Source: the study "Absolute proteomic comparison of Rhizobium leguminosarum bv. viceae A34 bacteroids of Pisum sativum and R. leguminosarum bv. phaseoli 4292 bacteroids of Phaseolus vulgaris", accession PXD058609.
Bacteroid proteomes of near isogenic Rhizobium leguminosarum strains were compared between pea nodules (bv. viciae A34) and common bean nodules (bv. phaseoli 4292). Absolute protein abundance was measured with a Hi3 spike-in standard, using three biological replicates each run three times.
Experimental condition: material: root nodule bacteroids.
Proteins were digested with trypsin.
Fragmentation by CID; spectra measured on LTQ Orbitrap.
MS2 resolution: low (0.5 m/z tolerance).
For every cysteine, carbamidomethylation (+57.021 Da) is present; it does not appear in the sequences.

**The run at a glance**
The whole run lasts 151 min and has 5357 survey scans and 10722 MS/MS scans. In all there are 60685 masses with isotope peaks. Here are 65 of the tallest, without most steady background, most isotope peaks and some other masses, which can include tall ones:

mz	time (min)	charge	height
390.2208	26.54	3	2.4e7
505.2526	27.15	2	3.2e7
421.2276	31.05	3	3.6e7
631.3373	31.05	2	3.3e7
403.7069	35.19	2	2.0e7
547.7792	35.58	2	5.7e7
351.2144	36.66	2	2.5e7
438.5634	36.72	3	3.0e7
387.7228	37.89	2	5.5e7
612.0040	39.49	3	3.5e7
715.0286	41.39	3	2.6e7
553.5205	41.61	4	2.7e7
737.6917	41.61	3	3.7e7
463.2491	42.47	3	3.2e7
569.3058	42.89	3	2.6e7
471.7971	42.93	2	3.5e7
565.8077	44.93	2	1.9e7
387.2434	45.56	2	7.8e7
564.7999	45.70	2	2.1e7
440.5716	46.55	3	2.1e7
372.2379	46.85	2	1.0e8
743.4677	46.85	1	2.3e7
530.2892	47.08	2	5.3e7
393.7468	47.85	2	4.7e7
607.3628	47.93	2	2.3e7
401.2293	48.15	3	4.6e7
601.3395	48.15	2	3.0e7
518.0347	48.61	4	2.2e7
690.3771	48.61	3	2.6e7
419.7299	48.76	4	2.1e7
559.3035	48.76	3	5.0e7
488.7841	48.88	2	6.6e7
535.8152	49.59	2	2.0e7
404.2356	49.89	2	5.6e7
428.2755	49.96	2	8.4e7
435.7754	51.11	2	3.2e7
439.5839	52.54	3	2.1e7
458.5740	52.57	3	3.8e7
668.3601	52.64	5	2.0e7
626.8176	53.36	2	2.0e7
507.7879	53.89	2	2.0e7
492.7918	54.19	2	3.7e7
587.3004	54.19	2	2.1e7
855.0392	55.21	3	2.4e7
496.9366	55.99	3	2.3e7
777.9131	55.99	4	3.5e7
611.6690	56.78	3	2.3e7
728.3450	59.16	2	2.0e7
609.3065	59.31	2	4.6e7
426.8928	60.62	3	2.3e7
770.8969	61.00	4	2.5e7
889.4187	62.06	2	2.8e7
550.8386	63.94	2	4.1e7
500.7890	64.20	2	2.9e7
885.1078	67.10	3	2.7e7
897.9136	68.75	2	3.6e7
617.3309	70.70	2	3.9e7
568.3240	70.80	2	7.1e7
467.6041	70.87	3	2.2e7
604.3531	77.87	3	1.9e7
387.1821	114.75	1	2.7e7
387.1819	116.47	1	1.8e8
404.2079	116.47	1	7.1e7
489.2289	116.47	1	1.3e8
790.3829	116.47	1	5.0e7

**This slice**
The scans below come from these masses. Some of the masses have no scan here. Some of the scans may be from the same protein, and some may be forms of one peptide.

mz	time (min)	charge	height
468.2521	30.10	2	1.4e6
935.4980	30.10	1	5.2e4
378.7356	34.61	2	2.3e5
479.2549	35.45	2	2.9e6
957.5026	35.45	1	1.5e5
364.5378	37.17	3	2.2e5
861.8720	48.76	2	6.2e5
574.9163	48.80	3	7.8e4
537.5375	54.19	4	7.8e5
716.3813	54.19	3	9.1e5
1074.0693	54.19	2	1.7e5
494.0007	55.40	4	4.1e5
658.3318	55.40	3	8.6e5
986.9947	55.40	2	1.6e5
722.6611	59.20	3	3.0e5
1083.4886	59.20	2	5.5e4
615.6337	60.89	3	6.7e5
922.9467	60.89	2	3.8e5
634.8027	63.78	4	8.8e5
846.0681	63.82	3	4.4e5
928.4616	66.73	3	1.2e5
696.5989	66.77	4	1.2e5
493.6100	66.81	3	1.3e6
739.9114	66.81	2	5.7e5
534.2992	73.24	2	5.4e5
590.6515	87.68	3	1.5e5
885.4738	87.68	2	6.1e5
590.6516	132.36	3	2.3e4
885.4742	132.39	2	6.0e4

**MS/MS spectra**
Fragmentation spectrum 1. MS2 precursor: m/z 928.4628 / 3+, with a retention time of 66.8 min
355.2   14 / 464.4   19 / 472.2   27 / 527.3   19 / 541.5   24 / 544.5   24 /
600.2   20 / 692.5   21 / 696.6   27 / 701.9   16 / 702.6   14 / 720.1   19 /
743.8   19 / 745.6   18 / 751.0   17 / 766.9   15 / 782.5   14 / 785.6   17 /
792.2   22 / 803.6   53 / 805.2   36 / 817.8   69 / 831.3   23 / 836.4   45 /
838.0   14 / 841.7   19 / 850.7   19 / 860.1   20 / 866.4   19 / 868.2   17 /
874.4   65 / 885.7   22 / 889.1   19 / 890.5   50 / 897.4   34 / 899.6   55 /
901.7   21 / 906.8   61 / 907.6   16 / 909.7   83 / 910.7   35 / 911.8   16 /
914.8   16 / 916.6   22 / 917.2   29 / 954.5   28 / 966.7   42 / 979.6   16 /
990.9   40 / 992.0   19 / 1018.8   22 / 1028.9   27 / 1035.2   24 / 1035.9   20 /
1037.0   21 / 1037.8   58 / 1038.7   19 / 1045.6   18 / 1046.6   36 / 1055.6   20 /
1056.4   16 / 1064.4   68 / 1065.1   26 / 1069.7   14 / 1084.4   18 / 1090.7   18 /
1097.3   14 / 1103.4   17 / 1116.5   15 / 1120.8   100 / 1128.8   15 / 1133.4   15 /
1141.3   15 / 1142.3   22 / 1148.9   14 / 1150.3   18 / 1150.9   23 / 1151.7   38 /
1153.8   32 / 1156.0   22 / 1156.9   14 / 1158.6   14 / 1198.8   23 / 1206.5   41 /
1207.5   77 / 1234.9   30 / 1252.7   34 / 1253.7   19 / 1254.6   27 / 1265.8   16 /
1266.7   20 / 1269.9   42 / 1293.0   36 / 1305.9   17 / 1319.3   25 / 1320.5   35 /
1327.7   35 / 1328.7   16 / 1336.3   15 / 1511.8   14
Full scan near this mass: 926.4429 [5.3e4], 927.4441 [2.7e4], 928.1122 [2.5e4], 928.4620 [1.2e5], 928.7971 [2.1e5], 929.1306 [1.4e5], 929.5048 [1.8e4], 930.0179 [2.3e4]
Annotation: b6 at 544.5, b8-H2O at 696.6, y7 at 803.6, y22^3 at 805.2, b16^2 at 817.8, y14^2 at 831.3, b18^2 at 909.7, y8 at 966.7, b19^2 at 990.9, y18^2 at 1035.9, y9 at 1037.8, y9 M+1 at 1038.7, y19^2 at 1064.4, b20^2 at 1084.4, y20^2 at 1120.8, b21^2 at 1141.3, y10 at 1150.9, b13 at 1252.7, b13 M+1 at 1253.7, y11 at 1265.8, b24^2 at 1269.9, b25^2 at 1319.3, y24^2 at 1320.5
ID: SGVQGDIGPKLAEEHDLAYWNADAVK, very strong

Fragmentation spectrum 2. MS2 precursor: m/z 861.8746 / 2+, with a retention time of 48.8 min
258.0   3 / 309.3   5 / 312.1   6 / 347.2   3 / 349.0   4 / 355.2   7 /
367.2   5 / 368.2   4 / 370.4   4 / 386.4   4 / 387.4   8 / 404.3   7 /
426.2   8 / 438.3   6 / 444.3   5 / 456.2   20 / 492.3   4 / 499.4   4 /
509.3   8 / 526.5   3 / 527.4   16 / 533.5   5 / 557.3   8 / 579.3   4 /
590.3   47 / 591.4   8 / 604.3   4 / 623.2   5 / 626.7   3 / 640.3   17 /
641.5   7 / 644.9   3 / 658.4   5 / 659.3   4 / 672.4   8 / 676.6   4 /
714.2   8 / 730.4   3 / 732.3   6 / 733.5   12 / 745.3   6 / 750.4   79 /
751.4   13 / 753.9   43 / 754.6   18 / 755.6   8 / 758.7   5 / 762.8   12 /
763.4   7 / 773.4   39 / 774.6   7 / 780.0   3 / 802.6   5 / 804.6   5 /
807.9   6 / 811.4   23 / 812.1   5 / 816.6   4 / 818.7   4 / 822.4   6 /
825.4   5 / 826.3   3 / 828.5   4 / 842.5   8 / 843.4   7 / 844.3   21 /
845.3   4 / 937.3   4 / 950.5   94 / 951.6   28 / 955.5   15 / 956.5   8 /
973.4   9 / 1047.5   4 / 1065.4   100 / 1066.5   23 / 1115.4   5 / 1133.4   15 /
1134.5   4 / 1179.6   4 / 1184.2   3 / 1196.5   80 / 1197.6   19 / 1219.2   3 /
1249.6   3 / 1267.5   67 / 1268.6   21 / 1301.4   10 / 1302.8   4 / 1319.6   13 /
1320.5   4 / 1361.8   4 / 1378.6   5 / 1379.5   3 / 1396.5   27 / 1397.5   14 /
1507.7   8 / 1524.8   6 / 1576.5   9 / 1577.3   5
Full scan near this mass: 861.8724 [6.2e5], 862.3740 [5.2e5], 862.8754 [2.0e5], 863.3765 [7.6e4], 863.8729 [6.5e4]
Annotation: b3-H2O at 309.3, y3 at 404.3, b4-H2O at 438.3, b4 at 456.2, a5 at 499.4, b5-H2O at 509.3, b5 at 527.4, y5 at 590.3, y5 M+1 at 591.4, b6-H2O at 640.3, b6 at 658.4, y6-H2O at 732.3, y6-NH3 at 733.5, y6 at 750.4, y6 M+1 at 751.4, y13-H2O^2 at 753.9, y13^2 at 762.8, b7 at 773.4, b7 M+1 at 774.6, y14^2 at 811.4, b8-H2O at 842.5, y8 at 950.5, y8 M+1 at 951.6, b9-H2O at 955.5, b9 at 973.4, y9-H2O at 1047.5, y9 at 1065.4, y9 M+1 at 1066.5, b10-H2O at 1115.4, b10 at 1133.4, b10 M+1 at 1134.5, y10-NH3 at 1179.6, y10 at 1196.5, y10 M+1 at 1197.6, y11-H2O at 1249.6, y11 at 1267.5, y11 M+1 at 1268.6, b12-H2O at 1301.4, b12 at 1319.6, b12 M+1 at 1320.5, y12-H2O at 1378.6, y12 at 1396.5, y12 M+1 at 1397.5, y13-NH3 at 1507.7, y13 at 1524.8, b14 at 1576.5
ID: TPQEAMDSLCGEQEK, very strong

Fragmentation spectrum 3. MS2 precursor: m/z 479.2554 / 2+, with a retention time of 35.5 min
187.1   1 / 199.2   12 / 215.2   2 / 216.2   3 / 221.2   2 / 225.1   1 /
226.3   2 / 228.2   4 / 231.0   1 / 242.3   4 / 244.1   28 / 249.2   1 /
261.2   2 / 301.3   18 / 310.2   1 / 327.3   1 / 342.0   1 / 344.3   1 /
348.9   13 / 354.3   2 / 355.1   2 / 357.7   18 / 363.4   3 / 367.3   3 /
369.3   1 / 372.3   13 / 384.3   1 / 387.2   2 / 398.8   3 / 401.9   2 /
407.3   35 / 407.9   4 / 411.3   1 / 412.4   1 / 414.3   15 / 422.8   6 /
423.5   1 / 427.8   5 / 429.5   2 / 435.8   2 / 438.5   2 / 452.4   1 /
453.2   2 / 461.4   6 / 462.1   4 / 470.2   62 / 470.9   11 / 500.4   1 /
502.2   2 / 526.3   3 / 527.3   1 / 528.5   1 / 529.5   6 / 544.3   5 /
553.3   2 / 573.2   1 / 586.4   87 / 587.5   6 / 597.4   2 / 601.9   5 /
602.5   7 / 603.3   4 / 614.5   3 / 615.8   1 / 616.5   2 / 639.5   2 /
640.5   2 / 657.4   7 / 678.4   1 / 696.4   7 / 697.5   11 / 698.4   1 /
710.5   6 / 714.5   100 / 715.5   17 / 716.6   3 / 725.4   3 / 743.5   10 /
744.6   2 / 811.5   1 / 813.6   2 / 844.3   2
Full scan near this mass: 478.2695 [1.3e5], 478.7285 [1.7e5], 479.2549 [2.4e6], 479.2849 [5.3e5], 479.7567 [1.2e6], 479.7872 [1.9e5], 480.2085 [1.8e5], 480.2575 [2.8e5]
Annotation: a3 at 216.2, b3 or y2 at 244.1, y3 at 301.3, y7-H2O^2 at 348.9, b4-H2O at 354.3, y7^2 at 357.7, b4 at 372.3, y8^2 at 407.3, y4 at 414.3, p-H2O^2 at 470.2, b6-H2O at 526.3, y5 at 529.5, b6 at 544.3, y6 at 586.4, y6 M+1 at 587.5, b7 at 657.4, b8-NH3 or y7-NH3 at 697.5, y7 at 714.5, y7 M+1 at 715.5
ID: SGVQGDIGPK, very strong

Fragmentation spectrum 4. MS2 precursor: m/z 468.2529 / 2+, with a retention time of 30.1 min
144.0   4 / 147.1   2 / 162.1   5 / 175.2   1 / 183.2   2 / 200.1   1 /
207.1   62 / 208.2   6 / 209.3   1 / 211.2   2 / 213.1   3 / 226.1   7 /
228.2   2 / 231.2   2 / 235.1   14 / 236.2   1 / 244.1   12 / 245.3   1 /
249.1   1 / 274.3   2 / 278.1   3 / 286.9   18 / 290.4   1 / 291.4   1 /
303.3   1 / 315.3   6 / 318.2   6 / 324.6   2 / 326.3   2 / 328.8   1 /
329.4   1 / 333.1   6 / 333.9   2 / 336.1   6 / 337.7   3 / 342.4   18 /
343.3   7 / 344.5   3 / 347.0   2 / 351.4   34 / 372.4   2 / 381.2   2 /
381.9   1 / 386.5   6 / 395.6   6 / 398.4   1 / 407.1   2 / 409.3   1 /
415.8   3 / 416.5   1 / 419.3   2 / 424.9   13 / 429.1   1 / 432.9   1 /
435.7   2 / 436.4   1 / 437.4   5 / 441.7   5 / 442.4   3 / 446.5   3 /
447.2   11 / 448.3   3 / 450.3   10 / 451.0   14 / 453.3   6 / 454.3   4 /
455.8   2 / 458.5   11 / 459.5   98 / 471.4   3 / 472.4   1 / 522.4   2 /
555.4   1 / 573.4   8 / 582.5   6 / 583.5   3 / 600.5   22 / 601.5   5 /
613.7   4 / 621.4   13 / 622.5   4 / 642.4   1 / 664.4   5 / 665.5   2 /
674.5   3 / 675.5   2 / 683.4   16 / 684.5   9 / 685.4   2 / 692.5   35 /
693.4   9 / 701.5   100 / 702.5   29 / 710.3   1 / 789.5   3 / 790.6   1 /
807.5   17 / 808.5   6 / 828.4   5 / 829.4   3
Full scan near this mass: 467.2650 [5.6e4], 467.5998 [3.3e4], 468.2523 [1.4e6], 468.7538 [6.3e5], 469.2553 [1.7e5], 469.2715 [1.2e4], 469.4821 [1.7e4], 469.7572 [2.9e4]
Annotation: a2 at 207.1, b2 at 235.1, y2 at 244.1, y3 at 315.3, b3-H2O at 318.2, y6-H2O^2 at 342.4, y6^2 at 351.4, y7^2 at 424.9, b4-H2O at 447.2, b4-H2O M+1 at 448.3, p-H2O^2 at 459.5, y4 at 471.4, y5-H2O at 582.5, y5-H2O M+1 at 583.5, y5 at 600.5, y5 M+1 at 601.5, b5 at 621.4, b5 M+1 at 622.5, a6 at 664.4, b6-H2O at 674.5, y6-H2O at 683.4, b6 at 692.5, b6 M+1 at 693.4, y6 at 701.5, y6 M+1 at 702.5, b7 at 789.5, b7 M+1 at 790.6
ID: SFTERAPK, very strong

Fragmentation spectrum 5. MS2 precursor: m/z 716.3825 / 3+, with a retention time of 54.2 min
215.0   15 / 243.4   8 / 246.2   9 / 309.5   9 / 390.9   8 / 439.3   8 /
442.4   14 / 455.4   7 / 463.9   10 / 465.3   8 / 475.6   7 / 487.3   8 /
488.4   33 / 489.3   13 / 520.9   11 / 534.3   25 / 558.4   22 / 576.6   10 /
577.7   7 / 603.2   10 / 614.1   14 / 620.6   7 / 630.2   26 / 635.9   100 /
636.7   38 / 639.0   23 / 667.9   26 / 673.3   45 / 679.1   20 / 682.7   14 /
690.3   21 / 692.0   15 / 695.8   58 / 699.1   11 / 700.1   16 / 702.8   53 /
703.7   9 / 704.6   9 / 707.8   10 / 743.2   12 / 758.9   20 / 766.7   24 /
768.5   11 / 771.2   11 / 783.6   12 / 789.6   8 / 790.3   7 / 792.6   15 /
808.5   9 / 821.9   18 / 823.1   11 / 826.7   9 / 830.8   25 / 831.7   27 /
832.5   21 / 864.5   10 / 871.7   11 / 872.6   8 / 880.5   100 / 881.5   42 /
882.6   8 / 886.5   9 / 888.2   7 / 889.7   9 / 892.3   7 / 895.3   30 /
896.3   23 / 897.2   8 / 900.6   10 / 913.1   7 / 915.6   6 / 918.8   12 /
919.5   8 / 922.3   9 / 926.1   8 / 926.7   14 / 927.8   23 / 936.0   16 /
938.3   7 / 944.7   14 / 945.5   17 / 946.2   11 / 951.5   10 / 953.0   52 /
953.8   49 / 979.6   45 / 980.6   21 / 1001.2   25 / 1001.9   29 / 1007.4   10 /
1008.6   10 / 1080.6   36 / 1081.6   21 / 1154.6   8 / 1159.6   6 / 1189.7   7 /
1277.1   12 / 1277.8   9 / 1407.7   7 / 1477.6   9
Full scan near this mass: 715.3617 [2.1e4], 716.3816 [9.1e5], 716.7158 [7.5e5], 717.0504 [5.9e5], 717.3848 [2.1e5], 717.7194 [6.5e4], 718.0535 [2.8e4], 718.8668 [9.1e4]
Annotation: y2 at 246.2, y4 at 488.4, y4 M+1 at 489.3, b9^2 at 534.3, y16^3 at 635.9, y11^2 at 639.0, y17^3 at 679.1, y12^2 at 702.8, b14^2 at 830.8, y14^2 at 831.7, b7 at 871.7, y7 at 880.5, y7 M+1 at 881.5, b15^2 at 895.3, b16^2 or b8-NH3 at 951.5, y16^2 at 953.0, y8 at 979.6, y8 M+1 at 980.6, b17^2 at 1001.2, y9 at 1080.6, y9 M+1 at 1081.6
ID: IENEKEKPVTVNYDELVK, very strong

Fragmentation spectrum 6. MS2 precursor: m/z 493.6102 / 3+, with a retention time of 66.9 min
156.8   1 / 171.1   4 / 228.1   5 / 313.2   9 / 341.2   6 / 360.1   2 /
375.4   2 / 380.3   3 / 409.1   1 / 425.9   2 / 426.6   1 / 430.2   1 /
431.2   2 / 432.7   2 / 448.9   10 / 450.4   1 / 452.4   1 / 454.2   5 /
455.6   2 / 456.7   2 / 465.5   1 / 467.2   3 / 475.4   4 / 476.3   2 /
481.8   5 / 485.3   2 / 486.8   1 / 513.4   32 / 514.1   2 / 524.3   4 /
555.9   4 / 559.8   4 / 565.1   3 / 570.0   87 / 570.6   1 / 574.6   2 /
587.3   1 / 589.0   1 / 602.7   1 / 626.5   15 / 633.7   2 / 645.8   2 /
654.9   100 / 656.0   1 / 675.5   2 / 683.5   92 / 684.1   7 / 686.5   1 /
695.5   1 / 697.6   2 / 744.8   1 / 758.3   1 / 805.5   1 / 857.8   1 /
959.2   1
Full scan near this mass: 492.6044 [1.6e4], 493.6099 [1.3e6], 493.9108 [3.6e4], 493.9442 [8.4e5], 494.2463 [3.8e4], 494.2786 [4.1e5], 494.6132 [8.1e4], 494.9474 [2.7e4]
Annotation: b2 at 171.1, a4 at 313.2, b4 at 341.2, y6^2 at 375.4, y9^3 at 380.3, y7^2 at 448.9, b5 at 454.2, y8^2 at 513.4, b10-H2O^2 at 559.8, y9^2 at 570.0, y10^2 at 626.5, y11^2 at 654.9, y12^2 at 683.5
ID: LGGLIEFYRSPAR, very strong

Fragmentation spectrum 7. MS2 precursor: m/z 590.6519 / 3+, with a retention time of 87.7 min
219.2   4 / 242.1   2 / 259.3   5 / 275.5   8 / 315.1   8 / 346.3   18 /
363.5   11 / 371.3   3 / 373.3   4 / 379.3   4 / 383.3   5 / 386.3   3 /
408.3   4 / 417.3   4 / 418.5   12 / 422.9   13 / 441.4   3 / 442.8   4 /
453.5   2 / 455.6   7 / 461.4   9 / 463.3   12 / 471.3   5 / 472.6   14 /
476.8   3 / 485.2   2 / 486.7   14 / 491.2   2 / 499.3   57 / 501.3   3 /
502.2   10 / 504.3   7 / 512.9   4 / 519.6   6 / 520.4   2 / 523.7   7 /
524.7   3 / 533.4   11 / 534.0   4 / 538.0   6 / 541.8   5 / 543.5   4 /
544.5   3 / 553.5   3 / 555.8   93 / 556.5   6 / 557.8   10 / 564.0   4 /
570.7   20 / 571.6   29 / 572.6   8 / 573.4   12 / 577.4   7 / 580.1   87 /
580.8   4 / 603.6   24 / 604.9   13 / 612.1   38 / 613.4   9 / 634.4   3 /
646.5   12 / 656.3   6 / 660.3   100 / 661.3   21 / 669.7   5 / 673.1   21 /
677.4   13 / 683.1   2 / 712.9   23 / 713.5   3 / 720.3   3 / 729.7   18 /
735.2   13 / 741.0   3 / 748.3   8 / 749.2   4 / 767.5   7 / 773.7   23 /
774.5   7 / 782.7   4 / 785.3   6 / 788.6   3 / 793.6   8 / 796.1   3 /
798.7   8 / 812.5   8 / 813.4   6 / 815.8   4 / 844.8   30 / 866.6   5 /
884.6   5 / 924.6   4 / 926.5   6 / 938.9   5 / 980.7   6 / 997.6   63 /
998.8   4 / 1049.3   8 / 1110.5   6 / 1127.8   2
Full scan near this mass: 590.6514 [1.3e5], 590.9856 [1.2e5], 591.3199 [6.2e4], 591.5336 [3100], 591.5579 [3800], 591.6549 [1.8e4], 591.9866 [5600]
Annotation: y4 at 346.3, y5 at 417.3, y10^2 at 422.9, y11^2 at 486.7, b8^2 at 499.3, b9^2 at 555.8, y12^2 at 580.1, y7 at 603.6, b5 at 612.1, y8 at 660.3, y8 M+1 at 661.3, y13^2 at 673.1, b12^2 at 677.4, b13^2 at 712.9, y14^2 at 729.7, y9 at 773.7, y9 M+1 at 774.5, b6 at 798.7, y10 at 844.8, b7 at 926.5, b8 at 997.6
ID: LAQLWWQAIGDAAAGAK, very strong

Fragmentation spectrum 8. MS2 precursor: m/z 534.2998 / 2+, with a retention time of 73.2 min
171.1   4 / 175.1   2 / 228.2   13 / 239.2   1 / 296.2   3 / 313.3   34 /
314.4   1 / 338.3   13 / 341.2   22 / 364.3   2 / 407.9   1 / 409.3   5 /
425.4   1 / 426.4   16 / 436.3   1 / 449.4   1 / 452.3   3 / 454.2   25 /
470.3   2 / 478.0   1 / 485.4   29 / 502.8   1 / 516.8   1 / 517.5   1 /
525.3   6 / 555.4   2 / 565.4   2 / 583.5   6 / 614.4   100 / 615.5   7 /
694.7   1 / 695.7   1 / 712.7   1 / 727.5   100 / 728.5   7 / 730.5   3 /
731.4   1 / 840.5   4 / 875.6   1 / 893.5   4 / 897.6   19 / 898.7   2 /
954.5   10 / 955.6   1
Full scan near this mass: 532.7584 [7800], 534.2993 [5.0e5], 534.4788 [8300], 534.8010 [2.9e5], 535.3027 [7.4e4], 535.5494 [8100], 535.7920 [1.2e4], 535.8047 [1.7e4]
Compared with scan 6, this peptide measures about 411.22 Da lighter. Recurring here: that scan's b2, b4 and b5.
Annotation: b2 at 171.1, b3 at 228.2, a4 at 313.3, y2 at 338.3, b4 at 341.2, a5 at 426.4, b5 at 454.2, y3 at 485.4, p-H2O^2 at 525.3, a6 at 555.4, b6 at 583.5, y4 at 614.4, y4 M+1 at 615.5, y5 at 727.5, y5 M+1 at 728.5, b7 at 730.5, b7 M+1 at 731.4, y6 at 840.5, b8 at 893.5, y7 at 897.6, y7 M+1 at 898.7, y8 at 954.5, y8 M+1 at 955.6
ID: LGGLIEFYR, very strong

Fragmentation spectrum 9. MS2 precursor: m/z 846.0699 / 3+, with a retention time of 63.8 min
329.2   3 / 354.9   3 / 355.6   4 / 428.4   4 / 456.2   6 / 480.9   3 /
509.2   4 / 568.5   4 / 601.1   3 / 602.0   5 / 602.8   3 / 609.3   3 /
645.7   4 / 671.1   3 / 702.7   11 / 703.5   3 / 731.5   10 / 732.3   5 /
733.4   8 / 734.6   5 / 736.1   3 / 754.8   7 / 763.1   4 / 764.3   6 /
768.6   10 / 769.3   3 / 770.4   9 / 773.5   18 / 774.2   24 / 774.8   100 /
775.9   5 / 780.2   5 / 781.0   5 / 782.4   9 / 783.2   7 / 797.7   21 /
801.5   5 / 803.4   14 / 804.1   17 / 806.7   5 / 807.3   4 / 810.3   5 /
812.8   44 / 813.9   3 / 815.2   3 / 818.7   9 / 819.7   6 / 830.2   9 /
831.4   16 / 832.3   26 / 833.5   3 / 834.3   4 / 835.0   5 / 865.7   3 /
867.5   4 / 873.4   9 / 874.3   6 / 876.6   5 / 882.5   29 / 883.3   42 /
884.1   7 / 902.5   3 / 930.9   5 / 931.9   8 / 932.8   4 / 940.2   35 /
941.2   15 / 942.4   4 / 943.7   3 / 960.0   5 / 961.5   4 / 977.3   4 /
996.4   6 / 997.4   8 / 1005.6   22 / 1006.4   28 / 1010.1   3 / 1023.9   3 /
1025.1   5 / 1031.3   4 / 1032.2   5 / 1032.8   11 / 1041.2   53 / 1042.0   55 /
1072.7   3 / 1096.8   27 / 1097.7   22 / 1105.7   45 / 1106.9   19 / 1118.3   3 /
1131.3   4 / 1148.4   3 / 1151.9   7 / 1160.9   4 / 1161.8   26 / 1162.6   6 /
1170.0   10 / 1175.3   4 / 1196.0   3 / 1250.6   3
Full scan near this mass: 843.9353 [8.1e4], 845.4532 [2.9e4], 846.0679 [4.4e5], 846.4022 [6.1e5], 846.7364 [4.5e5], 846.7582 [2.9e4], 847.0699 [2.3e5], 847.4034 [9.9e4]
Annotation: b4 at 456.2, y12^2 at 702.7, y6 at 733.4, y6 M+1 at 734.6, b7 or y13-H2O^2 at 773.5, y13^2 at 782.4, b21^3 at 797.7, y21^3 at 812.8, y7 or a8 at 832.3, y15-H2O^2 at 873.4, y15^2 at 882.5, y16^2 at 940.2, y17^2 at 1005.6, y18^2 at 1041.2, y19-H2O^2 at 1096.8, y19^2 at 1105.7, y20^2 at 1170.0
ID: TPQEAMDSLCGEQEKVMGRIEK, very strong

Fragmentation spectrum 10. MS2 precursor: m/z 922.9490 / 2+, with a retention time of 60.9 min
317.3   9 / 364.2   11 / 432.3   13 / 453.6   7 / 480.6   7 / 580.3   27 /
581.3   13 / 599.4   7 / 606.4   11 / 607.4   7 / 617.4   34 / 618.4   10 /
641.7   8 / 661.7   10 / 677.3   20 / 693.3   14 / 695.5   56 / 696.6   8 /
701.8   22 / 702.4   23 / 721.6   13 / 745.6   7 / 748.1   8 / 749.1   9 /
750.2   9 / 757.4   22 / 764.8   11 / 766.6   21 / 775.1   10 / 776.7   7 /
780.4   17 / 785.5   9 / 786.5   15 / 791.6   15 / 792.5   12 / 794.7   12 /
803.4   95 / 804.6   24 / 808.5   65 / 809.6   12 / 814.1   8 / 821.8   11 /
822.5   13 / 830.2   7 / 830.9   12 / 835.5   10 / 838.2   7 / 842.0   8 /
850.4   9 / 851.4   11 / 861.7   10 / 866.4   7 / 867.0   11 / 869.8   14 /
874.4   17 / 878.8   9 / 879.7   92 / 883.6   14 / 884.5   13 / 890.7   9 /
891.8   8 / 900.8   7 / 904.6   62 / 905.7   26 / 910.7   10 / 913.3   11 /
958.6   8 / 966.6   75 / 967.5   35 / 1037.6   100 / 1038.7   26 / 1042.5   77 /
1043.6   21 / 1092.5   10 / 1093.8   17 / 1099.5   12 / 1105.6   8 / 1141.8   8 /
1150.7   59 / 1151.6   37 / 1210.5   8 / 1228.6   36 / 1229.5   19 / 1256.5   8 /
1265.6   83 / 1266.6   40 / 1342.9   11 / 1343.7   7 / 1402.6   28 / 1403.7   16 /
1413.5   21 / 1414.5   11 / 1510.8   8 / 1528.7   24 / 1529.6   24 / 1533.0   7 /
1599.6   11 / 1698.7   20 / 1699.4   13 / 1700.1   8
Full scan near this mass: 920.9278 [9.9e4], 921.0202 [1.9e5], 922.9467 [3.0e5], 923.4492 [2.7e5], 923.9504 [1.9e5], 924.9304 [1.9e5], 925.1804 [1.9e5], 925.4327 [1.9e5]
Relative to scan 1, the neutral mass is about 938.48 Da lighter. The peaks in common include that scan's y7, y8, y9, y10, y11 and y14^2.
Annotation: y3 at 317.3, y4 at 432.3, b5 at 580.3, b5 M+1 at 581.3, y6-H2O at 599.4, y6 at 617.4, y6 M+1 at 618.4, b6-H2O at 677.3, b6 at 695.5, b6 M+1 at 696.6, y13^2 at 766.6, a7 at 780.4, y7-H2O at 785.5, y7-NH3 at 786.5, y7 at 803.4, y7 M+1 at 804.6, b7 at 808.5, b7 M+1 at 809.6, y14^2 at 830.9, y15^2 at 866.4, y8 at 966.6, y8 M+1 at 967.5, y9 at 1037.6, y9 M+1 at 1038.7, b9 at 1042.5, b9 M+1 at 1043.6, y10 at 1150.7, y10 M+1 at 1151.6, b10-H2O at 1210.5, b10 at 1228.6, b10 M+1 at 1229.5, y11 at 1265.6, y11 M+1 at 1266.6, y12 at 1402.6, y12 M+1 at 1403.7, b13-H2O at 1510.8, b13 at 1528.7, b13 M+1 at 1529.6, b14 at 1599.6, b15 at 1698.7
ID: LAEEHDLAYWNADAVK, very strong

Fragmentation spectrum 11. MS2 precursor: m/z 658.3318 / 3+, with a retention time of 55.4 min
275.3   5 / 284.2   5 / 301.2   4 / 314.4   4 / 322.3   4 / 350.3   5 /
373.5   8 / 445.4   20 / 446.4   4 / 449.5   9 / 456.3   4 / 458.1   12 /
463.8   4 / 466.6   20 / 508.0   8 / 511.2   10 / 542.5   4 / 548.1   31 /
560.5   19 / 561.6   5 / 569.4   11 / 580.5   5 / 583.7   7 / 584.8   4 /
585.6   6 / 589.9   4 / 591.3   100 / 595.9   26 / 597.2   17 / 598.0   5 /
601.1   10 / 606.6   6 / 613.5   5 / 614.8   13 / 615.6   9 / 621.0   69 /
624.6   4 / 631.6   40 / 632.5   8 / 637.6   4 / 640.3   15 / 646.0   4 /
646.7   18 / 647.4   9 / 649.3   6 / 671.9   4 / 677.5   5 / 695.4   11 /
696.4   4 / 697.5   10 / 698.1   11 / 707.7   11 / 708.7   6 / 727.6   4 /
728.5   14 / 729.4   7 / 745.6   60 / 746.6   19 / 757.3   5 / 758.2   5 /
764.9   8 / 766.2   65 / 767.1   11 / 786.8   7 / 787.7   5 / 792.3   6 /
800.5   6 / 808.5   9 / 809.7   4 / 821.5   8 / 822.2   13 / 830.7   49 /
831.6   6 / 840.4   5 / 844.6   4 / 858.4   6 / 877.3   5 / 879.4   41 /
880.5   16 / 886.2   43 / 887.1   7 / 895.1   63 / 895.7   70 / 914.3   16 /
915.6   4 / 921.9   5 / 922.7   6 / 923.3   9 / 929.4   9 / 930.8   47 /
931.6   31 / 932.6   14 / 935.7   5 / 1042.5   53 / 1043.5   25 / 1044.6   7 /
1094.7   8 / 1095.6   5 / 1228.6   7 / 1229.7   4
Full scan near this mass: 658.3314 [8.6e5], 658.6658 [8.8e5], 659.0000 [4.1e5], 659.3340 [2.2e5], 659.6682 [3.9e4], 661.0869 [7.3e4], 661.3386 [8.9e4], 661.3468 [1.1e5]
Against scan 10, the neutral mass is about 128.09 Da heavier. Shared peaks include scan 10's b5, b6, b7, b9 and b10. Moved by the same mass, divided by the ion's charge: that scan's y3 to 445.4 (y4 here), y4 to 560.5 (y5 here), y6 to 745.6 (y7 here), y8 to 1094.7 (y9 here), y13^2 to 830.7 (y14^2 here).
Annotation: y2 at 275.3, b3 at 314.4, y7^2 at 373.5, y4 at 445.4, y4 M+1 at 446.4, y8^2 at 466.6, y13^3 at 511.2, y5-H2O at 542.5, y9^2 at 548.1, y5 at 560.5, y5 M+1 at 561.6, b5 at 580.5, y10^2 at 583.7, y15^3 at 597.2, y6-H2O at 613.5, y16^3 at 621.0, y6 at 631.6, y6 M+1 at 632.5, y11^2 at 640.3, b11^2 at 671.9, b6-H2O at 677.5, b6 at 695.4, b6 M+1 at 696.4, y12^2 at 697.5, b12^2 at 707.7, y7-H2O at 727.6, y7-NH3 at 728.5, y7-NH3 M+1 at 729.4, y7 at 745.6, y7 M+1 at 746.6, y13^2 at 766.2, b14^2 at 800.5, b7 at 808.5, b7 M+1 at 809.7, y14^2 at 830.7, b8 at 879.4, b8 M+1 at 880.5, y15^2 at 895.1, b16^2 at 914.3, y16^2 at 930.8, b9 at 1042.5, b9 M+1 at 1043.5, y9 at 1094.7, y9 M+1 at 1095.6, b10 at 1228.6, b10 M+1 at 1229.7
ID: LAEEHDLAYWNADAVKK, very strong

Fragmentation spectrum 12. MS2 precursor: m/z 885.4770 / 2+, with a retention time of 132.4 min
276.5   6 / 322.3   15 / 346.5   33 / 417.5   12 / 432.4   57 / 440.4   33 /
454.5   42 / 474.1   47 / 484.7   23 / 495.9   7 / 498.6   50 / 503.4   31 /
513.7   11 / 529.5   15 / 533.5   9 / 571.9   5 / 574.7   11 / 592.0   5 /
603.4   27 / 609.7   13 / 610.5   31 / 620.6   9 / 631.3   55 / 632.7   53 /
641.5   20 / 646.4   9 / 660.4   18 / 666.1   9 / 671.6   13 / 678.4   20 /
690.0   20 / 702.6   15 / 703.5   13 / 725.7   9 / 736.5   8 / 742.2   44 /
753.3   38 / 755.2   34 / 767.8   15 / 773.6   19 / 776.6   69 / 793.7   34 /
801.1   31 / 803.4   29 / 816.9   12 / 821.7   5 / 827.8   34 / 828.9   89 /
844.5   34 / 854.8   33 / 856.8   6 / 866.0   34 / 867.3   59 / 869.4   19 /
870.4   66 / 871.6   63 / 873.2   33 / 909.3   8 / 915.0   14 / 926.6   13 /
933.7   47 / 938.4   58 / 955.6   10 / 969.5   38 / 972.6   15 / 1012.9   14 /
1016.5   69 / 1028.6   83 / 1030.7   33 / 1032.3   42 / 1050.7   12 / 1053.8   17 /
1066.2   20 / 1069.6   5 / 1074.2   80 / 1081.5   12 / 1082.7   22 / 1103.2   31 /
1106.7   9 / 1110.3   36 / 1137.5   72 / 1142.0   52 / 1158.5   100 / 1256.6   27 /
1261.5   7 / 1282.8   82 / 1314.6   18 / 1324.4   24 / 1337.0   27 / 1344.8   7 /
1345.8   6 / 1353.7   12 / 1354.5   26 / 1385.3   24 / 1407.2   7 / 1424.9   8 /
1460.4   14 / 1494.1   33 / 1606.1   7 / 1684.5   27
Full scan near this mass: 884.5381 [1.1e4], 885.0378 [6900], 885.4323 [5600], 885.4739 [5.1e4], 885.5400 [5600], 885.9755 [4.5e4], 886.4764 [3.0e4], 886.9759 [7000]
The same neutral mass as scan 7, in a different charge state, but 45 min later. Recurring here: that scan's b7, y7, y8, y9 and y10.
Annotation: y7 at 603.4, y8 at 660.4, y9 at 773.6, y15^2 at 793.7, y16^2 at 828.9, y10 at 844.5, b7-NH3 at 909.3, b7 at 926.6, y11 at 972.6, y12 at 1158.5, y13 at 1344.8, y13 M+1 at 1345.8, b12 at 1353.7, b13 at 1424.9
ID: LAQLWWQAIGDAAAGAK, very strong

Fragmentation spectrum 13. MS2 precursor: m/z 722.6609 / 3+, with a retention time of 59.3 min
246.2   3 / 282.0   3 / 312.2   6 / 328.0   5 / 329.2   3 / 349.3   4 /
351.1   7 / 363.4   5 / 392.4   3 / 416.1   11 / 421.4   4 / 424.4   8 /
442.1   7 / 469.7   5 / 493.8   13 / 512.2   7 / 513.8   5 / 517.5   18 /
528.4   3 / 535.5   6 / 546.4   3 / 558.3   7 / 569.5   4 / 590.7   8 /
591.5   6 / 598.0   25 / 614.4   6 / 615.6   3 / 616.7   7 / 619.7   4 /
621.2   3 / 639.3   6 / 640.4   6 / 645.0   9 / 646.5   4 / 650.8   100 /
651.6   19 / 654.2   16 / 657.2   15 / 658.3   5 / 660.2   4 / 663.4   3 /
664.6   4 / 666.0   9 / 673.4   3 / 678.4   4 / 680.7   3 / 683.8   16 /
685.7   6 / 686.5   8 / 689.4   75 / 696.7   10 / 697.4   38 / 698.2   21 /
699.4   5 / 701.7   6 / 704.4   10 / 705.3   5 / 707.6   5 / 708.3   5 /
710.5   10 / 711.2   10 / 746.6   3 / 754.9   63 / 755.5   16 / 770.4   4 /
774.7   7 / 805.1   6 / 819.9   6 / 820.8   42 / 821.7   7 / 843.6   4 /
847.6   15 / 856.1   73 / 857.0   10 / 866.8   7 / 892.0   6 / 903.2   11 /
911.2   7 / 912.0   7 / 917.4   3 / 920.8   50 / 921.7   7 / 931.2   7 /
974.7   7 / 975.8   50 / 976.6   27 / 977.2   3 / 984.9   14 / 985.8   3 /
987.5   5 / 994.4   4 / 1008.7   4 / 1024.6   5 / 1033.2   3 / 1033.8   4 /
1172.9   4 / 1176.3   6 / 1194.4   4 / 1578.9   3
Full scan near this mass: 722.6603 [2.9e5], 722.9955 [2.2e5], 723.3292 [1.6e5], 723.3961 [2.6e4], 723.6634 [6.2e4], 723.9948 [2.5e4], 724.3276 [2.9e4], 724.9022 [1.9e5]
Relative to scan 9, this peptide measures about 370.23 Da lighter. Moved by the same mass, divided by the ion's charge: scan 9's y6 to 363.4 (y3 here), y12^2 to 517.5 (y9^2 here), y15^2 to 697.4 (y12^2 here), y16^2 to 754.9 (y13^2 here), y17^2 to 820.8 (y14^2 here).
Annotation: y3 at 363.4, y9^2 at 517.5, y11-H2O^2 at 645.0, b12-H2O^2 at 651.6, y11^2 at 654.2, y18^3 at 689.4, y12^2 at 697.4, y13^2 at 754.9, y14^2 at 820.8, y7 at 847.6, y15^2 at 856.1, y16^2 at 920.8, y8 at 976.6
ID: TPQEAMDSLCGEQEKVMGR, very strong

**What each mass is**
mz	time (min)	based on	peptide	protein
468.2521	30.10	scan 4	SFTERAPK	Carbohydrate ABC transporter substrate-binding protein (A0A3S3VJV0)
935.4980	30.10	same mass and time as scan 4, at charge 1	SFTERAPK	Carbohydrate ABC transporter substrate-binding protein (A0A3S3VJV0)
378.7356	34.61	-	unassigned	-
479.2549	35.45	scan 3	SGVQGDIGPK	Carbohydrate ABC transporter substrate-binding protein (A0A3S3VJV0)
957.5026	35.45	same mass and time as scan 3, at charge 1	SGVQGDIGPK	Carbohydrate ABC transporter substrate-binding protein (A0A3S3VJV0)
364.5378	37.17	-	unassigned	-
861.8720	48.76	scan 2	TPQEAMDSLCGEQEK	Carbohydrate ABC transporter substrate-binding protein (A0A3S3VJV0)
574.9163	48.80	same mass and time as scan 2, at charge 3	TPQEAMDSLCGEQEK	Carbohydrate ABC transporter substrate-binding protein (A0A3S3VJV0)
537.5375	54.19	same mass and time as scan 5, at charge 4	IENEKEKPVTVNYDELVK	Carbohydrate ABC transporter substrate-binding protein (A0A3S3VJV0)
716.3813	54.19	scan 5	IENEKEKPVTVNYDELVK	Carbohydrate ABC transporter substrate-binding protein (A0A3S3VJV0)
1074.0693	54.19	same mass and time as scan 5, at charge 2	IENEKEKPVTVNYDELVK	Carbohydrate ABC transporter substrate-binding protein (A0A3S3VJV0)
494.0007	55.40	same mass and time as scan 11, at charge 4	LAEEHDLAYWNADAVKK	Carbohydrate ABC transporter substrate-binding protein (A0A3S3VJV0)
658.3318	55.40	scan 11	LAEEHDLAYWNADAVKK	Carbohydrate ABC transporter substrate-binding protein (A0A3S3VJV0)
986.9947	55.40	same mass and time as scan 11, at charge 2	LAEEHDLAYWNADAVKK	Carbohydrate ABC transporter substrate-binding protein (A0A3S3VJV0)
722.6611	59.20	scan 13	TPQEAMDSLCGEQEKVMGR	Carbohydrate ABC transporter substrate-binding protein (A0A3S3VJV0)
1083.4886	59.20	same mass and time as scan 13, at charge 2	TPQEAMDSLCGEQEKVMGR	Carbohydrate ABC transporter substrate-binding protein (A0A3S3VJV0)
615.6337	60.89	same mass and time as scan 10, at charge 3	LAEEHDLAYWNADAVK	Carbohydrate ABC transporter substrate-binding protein (A0A3S3VJV0)
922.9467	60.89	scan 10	LAEEHDLAYWNADAVK	Carbohydrate ABC transporter substrate-binding protein (A0A3S3VJV0)
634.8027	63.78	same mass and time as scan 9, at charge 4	TPQEAMDSLCGEQEKVMGRIEK	Carbohydrate ABC transporter substrate-binding protein (A0A3S3VJV0)
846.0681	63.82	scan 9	TPQEAMDSLCGEQEKVMGRIEK	Carbohydrate ABC transporter substrate-binding protein (A0A3S3VJV0)
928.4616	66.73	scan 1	SGVQGDIGPKLAEEHDLAYWNADAVK	Carbohydrate ABC transporter substrate-binding protein (A0A3S3VJV0)
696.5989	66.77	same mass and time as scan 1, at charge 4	SGVQGDIGPKLAEEHDLAYWNADAVK	Carbohydrate ABC transporter substrate-binding protein (A0A3S3VJV0)
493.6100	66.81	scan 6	LGGLIEFYRSPAR	Carbohydrate ABC transporter substrate-binding protein (A0A3S3VJV0)
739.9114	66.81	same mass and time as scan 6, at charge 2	LGGLIEFYRSPAR	Carbohydrate ABC transporter substrate-binding protein (A0A3S3VJV0)
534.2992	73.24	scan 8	LGGLIEFYR	Carbohydrate ABC transporter substrate-binding protein (A0A3S3VJV0)
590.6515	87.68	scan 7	LAQLWWQAIGDAAAGAK	Carbohydrate ABC transporter substrate-binding protein (A0A3S3VJV0)
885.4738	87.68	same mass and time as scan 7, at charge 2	LAQLWWQAIGDAAAGAK	Carbohydrate ABC transporter substrate-binding protein (A0A3S3VJV0)
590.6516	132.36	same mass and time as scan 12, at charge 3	LAQLWWQAIGDAAAGAK	Carbohydrate ABC transporter substrate-binding protein (A0A3S3VJV0)
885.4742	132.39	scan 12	LAQLWWQAIGDAAAGAK	Carbohydrate ABC transporter substrate-binding protein (A0A3S3VJV0)

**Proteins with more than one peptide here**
- Scans 1, 2, 3, 4, 5, 6, 7, 8, 9, 10, 11, 12 and 13: 12 peptides of Carbohydrate ABC transporter substrate-binding protein (ELI03_31125, A0A3S3VJV0). These scans cover residues 442-462, 478-543 and 552-569 of its 574 residues.